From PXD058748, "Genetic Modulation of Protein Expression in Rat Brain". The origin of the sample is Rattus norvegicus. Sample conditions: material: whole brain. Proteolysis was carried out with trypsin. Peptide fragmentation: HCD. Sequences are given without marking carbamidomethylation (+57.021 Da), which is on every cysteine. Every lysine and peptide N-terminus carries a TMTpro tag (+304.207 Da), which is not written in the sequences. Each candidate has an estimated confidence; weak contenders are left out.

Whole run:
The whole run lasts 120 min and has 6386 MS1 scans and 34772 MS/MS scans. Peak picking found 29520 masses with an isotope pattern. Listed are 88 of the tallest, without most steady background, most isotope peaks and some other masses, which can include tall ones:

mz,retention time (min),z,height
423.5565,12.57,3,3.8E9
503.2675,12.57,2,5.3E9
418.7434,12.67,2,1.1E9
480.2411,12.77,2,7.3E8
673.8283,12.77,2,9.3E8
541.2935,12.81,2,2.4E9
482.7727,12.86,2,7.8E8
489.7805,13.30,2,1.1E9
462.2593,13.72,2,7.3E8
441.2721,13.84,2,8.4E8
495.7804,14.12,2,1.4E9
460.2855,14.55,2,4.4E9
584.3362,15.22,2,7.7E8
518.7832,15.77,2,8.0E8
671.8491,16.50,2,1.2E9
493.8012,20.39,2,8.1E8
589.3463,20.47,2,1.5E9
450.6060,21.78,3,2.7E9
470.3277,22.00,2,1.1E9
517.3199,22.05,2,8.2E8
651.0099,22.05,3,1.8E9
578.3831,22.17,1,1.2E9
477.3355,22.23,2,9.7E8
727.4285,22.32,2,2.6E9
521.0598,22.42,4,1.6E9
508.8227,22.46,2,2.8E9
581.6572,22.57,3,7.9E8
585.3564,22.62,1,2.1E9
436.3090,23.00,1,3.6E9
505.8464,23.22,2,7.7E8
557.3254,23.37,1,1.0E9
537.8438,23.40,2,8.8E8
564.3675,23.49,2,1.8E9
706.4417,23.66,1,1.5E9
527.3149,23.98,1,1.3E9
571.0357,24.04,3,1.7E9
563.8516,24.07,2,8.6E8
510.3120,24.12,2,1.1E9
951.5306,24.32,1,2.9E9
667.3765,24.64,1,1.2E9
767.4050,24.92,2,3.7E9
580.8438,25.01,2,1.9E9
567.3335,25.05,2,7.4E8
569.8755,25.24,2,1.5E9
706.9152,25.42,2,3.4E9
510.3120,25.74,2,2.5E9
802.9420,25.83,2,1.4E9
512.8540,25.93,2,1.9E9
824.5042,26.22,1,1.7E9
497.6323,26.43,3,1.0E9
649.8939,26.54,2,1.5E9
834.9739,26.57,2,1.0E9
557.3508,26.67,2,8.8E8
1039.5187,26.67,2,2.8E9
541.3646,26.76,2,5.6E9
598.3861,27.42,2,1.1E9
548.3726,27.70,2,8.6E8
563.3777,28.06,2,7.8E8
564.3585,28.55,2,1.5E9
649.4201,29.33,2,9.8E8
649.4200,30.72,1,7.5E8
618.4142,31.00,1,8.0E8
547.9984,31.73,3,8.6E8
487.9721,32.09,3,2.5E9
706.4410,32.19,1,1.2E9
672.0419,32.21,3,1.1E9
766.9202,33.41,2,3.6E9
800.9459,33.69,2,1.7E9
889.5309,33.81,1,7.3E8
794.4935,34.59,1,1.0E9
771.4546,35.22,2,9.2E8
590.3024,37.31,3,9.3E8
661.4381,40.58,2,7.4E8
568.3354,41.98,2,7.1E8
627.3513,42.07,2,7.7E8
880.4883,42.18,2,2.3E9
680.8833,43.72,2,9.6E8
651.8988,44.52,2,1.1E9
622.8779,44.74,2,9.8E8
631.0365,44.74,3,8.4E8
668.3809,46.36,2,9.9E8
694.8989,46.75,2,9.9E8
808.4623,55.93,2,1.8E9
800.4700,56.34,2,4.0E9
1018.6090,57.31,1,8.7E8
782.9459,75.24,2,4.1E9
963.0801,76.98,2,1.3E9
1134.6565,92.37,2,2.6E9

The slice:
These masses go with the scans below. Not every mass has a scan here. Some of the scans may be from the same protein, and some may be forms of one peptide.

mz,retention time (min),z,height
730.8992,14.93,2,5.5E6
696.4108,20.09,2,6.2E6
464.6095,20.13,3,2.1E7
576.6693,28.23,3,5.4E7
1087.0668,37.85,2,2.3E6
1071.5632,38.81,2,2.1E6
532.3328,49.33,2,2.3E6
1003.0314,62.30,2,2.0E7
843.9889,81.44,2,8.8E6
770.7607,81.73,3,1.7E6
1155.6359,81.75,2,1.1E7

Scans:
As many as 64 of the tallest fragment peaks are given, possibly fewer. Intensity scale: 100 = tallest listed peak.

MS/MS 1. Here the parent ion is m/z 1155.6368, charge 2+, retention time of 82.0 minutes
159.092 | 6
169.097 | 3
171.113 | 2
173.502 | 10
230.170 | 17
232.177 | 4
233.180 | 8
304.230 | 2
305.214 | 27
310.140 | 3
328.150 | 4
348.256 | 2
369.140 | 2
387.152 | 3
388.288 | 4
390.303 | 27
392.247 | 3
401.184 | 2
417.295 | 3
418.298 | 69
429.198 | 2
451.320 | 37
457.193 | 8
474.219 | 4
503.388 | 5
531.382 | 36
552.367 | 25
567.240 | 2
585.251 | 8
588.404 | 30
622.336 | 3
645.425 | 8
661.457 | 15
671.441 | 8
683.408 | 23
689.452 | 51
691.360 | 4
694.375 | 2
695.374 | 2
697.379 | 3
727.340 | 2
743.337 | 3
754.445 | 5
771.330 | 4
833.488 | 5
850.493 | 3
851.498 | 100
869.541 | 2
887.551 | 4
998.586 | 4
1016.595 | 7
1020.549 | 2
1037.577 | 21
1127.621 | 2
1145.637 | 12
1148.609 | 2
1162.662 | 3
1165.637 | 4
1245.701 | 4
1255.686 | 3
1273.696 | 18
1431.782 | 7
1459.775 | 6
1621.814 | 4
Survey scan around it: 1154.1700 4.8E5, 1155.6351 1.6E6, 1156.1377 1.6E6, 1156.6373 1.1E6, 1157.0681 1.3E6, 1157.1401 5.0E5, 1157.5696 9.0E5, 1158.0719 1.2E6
Top hit: LLGTPTEEQWPAMTK
Certainty: confident
Marked peaks: 159.092 W immonium, 169.097 int. PA, 171.113 int. LG, 305.214 tag ion, 310.140 int. PTE-H2O, 328.150 int. PTE, 369.140 int. EEQ-H2O, 387.152 int. EEQ, 390.303 a1, 401.184 int. PAMT, 418.298 b1, 429.198 int. TPTE, 451.320 y1, 457.193 int. PTEE, 503.388 a2, 531.382 b2, 552.367 y2, 585.251 int. PTEEQ, 588.404 b3, 661.457 a4, 671.441 b4-H2O, 683.408 y3, 689.452 b4, 754.445 y4, 771.330 int. PTEEQW, 833.488 y5-H2O, 851.498 y5, 869.541 b6-H2O, 887.551 b6, 998.586 b7-H2O, 1016.595 b7, 1020.549 y6-NH3, 1037.577 y6, 1127.621 b8-H2O, 1145.637 b8, 1148.609 y7-NH3, 1165.637 y7, 1245.701 a9, 1255.686 b9-H2O, 1273.696 b9, 1431.782 a10, 1459.775 b10, 1621.814 y11

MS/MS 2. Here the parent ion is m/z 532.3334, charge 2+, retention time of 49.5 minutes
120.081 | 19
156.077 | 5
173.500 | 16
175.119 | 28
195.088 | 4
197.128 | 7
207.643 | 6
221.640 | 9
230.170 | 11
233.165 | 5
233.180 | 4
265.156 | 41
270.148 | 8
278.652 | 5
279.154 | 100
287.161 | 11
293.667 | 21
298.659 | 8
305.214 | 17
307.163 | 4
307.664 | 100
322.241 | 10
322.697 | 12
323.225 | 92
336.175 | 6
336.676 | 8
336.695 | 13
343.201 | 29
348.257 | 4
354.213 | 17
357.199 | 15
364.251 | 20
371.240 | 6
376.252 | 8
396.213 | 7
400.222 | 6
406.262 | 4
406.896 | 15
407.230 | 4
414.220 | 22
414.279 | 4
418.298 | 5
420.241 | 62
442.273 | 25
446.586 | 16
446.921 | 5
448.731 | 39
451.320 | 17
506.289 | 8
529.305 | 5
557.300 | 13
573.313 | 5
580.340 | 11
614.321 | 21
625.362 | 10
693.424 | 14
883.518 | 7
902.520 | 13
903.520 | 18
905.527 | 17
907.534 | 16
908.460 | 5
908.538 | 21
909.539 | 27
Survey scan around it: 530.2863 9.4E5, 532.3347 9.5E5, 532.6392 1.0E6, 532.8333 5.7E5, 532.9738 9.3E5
Top hit: AFGIPVR
Certainty: possible
Marked peaks: 120.081 F immonium, 175.119 y1, 305.214 tag ion, 348.257 a1, 354.213 y3-NH3, 371.240 y3, 376.252 b1, 580.340 b3, 693.424 b4

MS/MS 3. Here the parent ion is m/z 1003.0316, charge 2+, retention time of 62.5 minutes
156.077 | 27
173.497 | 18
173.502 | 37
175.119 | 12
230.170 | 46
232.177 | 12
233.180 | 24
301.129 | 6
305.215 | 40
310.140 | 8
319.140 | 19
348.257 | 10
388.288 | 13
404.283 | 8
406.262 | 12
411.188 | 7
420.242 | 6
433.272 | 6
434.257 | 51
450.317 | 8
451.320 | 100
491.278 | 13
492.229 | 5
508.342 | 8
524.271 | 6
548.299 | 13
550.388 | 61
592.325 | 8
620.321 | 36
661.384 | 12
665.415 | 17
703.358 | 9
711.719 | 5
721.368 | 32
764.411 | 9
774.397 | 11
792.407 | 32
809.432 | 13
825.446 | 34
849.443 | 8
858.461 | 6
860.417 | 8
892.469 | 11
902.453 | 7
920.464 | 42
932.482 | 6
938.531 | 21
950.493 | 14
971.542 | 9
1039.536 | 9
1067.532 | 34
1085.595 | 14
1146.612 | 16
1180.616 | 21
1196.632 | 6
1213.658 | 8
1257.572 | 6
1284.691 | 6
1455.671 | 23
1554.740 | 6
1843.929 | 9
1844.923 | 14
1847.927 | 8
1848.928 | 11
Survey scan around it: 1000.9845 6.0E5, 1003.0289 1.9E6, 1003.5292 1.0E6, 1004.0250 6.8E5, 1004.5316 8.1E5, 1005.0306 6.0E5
Top hit: EGETAQFLCDVK
Certainty: confident
Marked peaks: 305.215 tag ion, 406.262 a1, 434.257 b1, 451.320 y1, 491.278 b2, 550.388 y2, 592.325 a3, 620.321 b3, 665.415 y3, 703.358 b4-H2O, 721.368 b4, 764.411 a5, 774.397 b5-H2O, 792.407 b5, 825.446 y4, 892.469 a6, 902.453 b6-H2O, 920.464 b6, 938.531 y5, 1039.536 a7, 1067.532 b7, 1085.595 y6, 1180.616 b8, 1196.632 y7-NH3, 1213.658 y7, 1284.691 y8, 1455.671 b10, 1554.740 b11

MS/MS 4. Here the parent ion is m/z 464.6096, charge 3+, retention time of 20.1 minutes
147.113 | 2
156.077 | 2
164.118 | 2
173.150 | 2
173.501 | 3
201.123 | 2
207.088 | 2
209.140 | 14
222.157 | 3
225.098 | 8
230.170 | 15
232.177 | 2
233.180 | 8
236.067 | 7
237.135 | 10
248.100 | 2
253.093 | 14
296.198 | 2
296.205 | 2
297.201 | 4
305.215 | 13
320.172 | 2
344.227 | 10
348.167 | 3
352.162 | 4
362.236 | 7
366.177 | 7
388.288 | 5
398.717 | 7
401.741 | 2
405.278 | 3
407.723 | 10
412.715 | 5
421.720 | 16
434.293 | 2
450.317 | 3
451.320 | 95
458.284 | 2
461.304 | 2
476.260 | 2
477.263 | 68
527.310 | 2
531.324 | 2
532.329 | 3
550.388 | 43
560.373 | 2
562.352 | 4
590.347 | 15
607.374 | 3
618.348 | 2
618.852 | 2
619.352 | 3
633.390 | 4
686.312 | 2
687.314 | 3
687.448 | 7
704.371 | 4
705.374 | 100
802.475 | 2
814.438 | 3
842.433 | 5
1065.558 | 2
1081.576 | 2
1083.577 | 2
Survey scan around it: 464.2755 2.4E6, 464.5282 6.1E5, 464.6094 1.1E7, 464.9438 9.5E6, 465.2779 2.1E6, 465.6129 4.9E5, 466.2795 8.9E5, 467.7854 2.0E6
Top hit: GDIDHVK
Certainty: confident
Marked peaks: 209.140 int. HV-CO, 225.098 int. DH-CO, 237.135 int. HV, 253.093 int. DH, 305.215 tag ion, 344.227 y3(2+), 352.162 int. DHV, 362.236 b1, 366.177 int. IDH, 401.741 y4(2+), 412.715 b5-H2O(2+), 421.720 b5(2+), 434.293 y1-NH3, 451.320 y1, 458.284 y5(2+), 477.263 b2, 550.388 y2, 562.352 a3, 590.347 b3, 687.448 y3, 705.374 b4, 802.475 y4, 814.438 a5, 842.433 b5

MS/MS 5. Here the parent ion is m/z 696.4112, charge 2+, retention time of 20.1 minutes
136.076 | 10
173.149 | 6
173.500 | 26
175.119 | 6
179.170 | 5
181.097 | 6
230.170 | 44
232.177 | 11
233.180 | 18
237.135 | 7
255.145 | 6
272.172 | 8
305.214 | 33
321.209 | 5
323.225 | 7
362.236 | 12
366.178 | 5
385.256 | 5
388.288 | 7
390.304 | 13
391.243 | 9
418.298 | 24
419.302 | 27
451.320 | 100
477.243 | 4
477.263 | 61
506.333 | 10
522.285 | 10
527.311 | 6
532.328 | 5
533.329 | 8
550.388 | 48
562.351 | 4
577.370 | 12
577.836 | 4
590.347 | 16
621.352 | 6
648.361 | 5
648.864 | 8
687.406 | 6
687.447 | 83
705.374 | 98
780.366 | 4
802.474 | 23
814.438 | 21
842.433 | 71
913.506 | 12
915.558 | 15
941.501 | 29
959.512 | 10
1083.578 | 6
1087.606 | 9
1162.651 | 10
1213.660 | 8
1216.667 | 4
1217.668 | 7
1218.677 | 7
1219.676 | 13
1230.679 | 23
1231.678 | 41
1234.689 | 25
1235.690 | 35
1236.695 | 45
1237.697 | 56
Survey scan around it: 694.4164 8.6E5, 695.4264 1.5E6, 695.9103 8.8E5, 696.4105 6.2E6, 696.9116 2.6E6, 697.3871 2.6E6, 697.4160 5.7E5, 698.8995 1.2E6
Same neutral mass as scan 4, in a different charge state and at about the same time. Recurring here: that scan's b2, b3, b4, b5, y1, y2, y3 and y4.
Top hit: GDIDHVK
Certainty: confident
Marked peaks: 237.135 int. HV, 305.214 tag ion, 362.236 b1, 366.178 int. IDH, 451.320 y1, 477.263 b2, 550.388 y2, 562.351 a3, 590.347 b3, 687.406 p-H2O(2+), 687.447 y3, 705.374 b4, 802.474 y4, 814.438 a5, 842.433 b5, 913.506 a6, 915.558 y5, 941.501 b6

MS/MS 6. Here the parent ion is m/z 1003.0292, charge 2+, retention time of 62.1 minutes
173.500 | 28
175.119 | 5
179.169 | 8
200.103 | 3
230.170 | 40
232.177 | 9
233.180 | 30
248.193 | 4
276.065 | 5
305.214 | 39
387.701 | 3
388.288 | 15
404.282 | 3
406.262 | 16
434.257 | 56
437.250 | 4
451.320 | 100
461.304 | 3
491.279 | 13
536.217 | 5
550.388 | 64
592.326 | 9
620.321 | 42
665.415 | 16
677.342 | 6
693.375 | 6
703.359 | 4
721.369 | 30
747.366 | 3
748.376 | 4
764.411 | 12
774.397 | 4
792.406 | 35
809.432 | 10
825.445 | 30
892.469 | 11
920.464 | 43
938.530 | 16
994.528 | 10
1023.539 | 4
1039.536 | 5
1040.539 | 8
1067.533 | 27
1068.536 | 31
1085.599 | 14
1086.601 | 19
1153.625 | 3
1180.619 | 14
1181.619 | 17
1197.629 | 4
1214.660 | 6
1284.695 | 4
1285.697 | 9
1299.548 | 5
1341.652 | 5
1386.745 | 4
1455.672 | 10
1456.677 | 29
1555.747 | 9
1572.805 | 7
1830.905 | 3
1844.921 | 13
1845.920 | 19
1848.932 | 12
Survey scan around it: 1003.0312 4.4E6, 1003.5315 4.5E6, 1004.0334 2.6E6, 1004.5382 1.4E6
The same precursor as scan 3 and at about the same time. Recurring here: that scan's b10, y1, y2, y3, y4, y5, y6 and y8.
Top hit: EGETAQFLCDVK
Certainty: confident
Marked peaks: 200.103 int. AQ, 276.065 int. CD, 305.214 tag ion, 406.262 a1, 434.257 b1, 451.320 y1, 491.279 b2, 536.217 int. FLCD, 550.388 y2, 592.326 a3, 620.321 b3, 665.415 y3, 693.375 y9(2+), 703.359 b4-H2O, 721.369 b4, 764.411 a5, 774.397 b5-H2O, 792.406 b5, 825.445 y4, 892.469 a6, 920.464 b6, 938.530 y5, 994.528 p-NH3(2+), 1039.536 a7, 1067.533 b7, 1068.536 b7+i, 1085.599 y6, 1180.619 b8, 1181.619 b8+i, 1284.695 y8, 1455.672 b10

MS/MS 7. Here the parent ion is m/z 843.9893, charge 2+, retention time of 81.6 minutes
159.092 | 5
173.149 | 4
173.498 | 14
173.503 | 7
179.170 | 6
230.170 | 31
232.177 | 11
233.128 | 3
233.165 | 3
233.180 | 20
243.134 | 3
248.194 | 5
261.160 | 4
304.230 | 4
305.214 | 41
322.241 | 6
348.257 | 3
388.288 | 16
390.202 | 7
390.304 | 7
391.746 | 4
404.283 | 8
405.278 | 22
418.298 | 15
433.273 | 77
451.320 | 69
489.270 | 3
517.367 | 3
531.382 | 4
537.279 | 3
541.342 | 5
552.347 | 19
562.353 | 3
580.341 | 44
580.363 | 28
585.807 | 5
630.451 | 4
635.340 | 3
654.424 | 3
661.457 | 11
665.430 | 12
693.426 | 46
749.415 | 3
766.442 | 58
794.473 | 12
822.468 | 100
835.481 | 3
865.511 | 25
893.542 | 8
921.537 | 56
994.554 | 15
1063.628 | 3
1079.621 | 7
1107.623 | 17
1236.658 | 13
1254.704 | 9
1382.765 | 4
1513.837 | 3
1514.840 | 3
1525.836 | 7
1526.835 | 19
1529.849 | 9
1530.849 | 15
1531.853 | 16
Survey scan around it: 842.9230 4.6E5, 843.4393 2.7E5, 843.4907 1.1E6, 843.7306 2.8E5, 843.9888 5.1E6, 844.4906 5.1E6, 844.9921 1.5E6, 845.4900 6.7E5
Top hit: QFLEVWEK
Certainty: confident
Marked peaks: 159.092 W immonium, 233.165 int. FL-CO, 243.134 int. LE, 261.160 int. FL, 305.214 tag ion, 390.202 int. FLE, 405.278 a1, 433.273 b1, 451.320 y1, 489.270 y5-NH3(2+), 552.347 a2, 562.353 y2-H2O, 580.341 b2, 580.363 y2, 665.430 a3, 693.426 b3, 749.415 y3-NH3, 766.442 y3, 794.473 a4, 822.468 b4, 835.481 p-NH3(2+), 865.511 y4, 893.542 a5, 921.537 b5, 994.554 y5, 1079.621 a6, 1107.623 b6, 1236.658 b7, 1254.704 y7

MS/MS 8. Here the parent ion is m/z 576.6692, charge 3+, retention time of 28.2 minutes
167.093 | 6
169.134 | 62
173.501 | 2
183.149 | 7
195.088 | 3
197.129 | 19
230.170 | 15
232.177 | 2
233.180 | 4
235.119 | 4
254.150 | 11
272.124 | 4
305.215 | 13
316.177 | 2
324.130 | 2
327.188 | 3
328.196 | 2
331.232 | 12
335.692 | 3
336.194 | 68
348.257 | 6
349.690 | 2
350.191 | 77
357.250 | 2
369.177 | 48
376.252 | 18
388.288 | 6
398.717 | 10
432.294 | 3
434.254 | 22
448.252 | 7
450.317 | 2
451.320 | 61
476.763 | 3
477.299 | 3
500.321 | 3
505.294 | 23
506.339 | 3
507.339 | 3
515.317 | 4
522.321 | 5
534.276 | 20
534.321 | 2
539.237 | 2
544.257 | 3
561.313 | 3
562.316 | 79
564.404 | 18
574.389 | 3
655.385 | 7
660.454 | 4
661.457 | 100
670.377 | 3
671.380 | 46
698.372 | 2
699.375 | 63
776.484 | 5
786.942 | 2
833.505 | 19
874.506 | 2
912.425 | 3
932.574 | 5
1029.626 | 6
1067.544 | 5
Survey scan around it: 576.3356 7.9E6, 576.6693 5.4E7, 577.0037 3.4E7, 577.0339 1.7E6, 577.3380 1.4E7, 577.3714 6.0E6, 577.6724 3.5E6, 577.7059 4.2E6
Top hit: AEGHPVGDPLK
Certainty: confident
Marked peaks: 167.093 int. GH-CO, 169.134 int. PV-CO, 195.088 int. GH, 197.129 int. PV, 235.119 int. HP, 254.150 int. PVG, 272.124 int. VGD, 305.215 tag ion, 324.130 int. EGH, 331.232 y3(2+), 348.257 a1, 350.191 b4(2+), 369.177 int. PVGD, 376.252 b1, 398.717 b5(2+), 448.252 b6(2+), 451.320 y1, 476.763 b7(2+), 477.299 a2, 505.294 b2, 515.317 y7(2+), 534.276 b8(2+), 534.321 a3, 562.316 b3, 564.404 y2, 661.457 y3, 671.380 a4, 699.375 b4, 776.484 y4, 833.505 y5, 932.574 y6, 1029.626 y7, 1067.544 b8

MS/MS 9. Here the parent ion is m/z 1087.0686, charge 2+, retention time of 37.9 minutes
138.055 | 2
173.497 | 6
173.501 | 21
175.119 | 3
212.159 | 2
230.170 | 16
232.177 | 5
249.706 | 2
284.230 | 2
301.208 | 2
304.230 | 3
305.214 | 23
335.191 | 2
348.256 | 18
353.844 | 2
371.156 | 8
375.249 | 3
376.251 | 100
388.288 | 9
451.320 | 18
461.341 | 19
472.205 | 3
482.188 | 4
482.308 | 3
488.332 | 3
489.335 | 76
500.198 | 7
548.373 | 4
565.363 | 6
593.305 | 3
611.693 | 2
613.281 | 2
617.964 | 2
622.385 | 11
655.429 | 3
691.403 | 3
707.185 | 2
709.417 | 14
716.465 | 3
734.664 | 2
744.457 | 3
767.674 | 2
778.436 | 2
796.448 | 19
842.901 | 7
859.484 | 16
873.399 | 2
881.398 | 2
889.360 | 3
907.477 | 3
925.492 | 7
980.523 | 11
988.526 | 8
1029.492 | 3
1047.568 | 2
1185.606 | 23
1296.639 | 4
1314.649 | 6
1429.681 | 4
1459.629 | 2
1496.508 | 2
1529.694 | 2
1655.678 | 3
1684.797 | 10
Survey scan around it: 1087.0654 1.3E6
Top hit: ALPGTDEPYESSGNK
Certainty: confident
Marked peaks: 305.214 tag ion, 348.256 a1, 371.156 int. PGTD, 376.251 b1, 451.320 y1, 461.341 a2, 489.335 b2, 500.198 int. PGTDE, 565.363 y2, 593.305 y8(2+), 622.385 y3, 691.403 y4-H2O, 709.417 y4, 716.465 a5, 744.457 b5, 778.436 y5-H2O, 796.448 y5, 842.901 y13(2+), 859.484 b6, 907.477 y6-H2O, 925.492 y6, 988.526 b7, 1185.606 y8, 1296.639 y9-H2O, 1314.649 y9, 1429.681 y10, 1684.797 y13

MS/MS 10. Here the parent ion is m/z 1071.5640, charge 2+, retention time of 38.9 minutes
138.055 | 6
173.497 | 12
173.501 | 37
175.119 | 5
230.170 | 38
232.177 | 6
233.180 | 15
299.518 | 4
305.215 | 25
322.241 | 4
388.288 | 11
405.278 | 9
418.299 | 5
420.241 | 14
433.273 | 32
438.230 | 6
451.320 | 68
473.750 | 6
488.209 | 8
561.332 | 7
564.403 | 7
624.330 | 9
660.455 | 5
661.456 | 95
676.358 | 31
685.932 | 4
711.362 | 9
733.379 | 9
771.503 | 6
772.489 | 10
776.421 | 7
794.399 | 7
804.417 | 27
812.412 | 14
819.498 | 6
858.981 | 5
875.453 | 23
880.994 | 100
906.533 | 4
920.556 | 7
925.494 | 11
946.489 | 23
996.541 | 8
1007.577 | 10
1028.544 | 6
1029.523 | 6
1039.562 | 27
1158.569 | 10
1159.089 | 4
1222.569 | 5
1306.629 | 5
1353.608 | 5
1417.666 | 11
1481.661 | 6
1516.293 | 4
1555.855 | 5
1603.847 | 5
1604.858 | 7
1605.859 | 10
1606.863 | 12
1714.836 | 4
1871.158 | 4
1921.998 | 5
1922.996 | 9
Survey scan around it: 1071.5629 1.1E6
Top hit: QQDGAAAM[+15.9949]EMQPLK
Certainty: confident
Marked peaks: 305.215 tag ion, 405.278 a1, 433.273 b1, 451.320 y1, 561.332 b2, 564.403 y2, 661.456 y3, 676.358 b3, 733.379 b4, 771.503 y4-H2O, 772.489 y4-NH3, 776.421 a5, 804.417 b5, 875.453 b6, 920.556 y5, 946.489 b7, 1029.523 b8-CH4SO, 1039.562 p-CH4SO(2+), 1158.569 b9-CH4SO, 1222.569 b9, 1353.608 b10, 1417.666 b11-CH4SO, 1481.661 b11

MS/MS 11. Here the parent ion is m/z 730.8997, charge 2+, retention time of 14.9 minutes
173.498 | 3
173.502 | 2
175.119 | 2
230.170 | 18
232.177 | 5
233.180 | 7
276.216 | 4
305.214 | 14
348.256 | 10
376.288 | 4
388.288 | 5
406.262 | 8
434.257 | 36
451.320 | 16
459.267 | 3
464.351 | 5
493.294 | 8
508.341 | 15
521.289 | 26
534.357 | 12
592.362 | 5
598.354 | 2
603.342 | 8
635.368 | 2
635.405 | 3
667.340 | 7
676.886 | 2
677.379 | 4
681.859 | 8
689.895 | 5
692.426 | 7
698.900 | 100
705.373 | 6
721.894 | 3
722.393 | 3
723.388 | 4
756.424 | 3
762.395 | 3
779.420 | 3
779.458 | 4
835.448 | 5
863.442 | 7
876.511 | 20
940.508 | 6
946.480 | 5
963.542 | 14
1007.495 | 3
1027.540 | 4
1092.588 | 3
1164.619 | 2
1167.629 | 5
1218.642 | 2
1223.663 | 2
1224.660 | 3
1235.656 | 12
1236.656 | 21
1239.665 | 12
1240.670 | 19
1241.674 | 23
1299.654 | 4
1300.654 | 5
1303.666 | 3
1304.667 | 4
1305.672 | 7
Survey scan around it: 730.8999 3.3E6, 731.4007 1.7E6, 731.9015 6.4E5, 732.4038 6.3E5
Top hit: ESPSGTM[+15.9949]K
Certainty: confident
Marked peaks: 305.214 tag ion, 406.262 a1, 434.257 b1, 451.320 y1, 493.294 a2, 521.289 b2, 534.357 y2-CH4SO, 598.354 y2, 635.405 y3-CH4SO, 677.379 a4, 692.426 y4-CH4SO, 698.900 p-CH4SO(2+), 705.373 b4, 721.894 p-H2O(2+), 722.393 p-H2O(2+)+i, 756.424 y4, 762.395 b5, 779.458 y5-CH4SO, 835.448 a6, 863.442 b6, 876.511 y6-CH4SO, 940.508 y6, 946.480 b7-CH4SO, 963.542 y7-CH4SO, 1027.540 y7

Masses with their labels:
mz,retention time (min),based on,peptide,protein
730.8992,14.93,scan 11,ESPSGTM[+15.9949]K,Apeh
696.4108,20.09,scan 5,GDIDHVK,Lrpprc
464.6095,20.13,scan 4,GDIDHVK,Lrpprc
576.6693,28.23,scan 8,AEGHPVGDPLK,Lrpprc
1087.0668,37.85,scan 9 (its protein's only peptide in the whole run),ALPGTDEPYESSGNK,Ift88 (rests on one peptide)
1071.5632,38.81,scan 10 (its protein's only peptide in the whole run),QQDGAAAM[+15.9949]EMQPLK,Atp2b2 (rests on one peptide)
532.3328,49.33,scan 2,AFGIPVR (only a guess),"Cdk5, if the peptide is right"
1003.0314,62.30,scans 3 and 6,EGETAQFLCDVK,Aip
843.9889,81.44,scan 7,QFLEVWEK,Apeh
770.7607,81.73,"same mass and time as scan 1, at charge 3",LLGTPTEEQWPAMTK,Cdk5
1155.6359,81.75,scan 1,LLGTPTEEQWPAMTK,Cdk5

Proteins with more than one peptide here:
- Scans 4, 5 and 8: 2 peptides of Leucine-rich PPR motif-containing protein, mitochondrial (Lrpprc, Q5SGE0). These scans cover residues 280-286 and 672-682 of its 1392 residues.
- Scans 7 and 11: 2 peptides of Acylamino-acid-releasing enzyme (Apeh, P13676). These scans cover residues 96-103 and 119-126 of its 732 residues.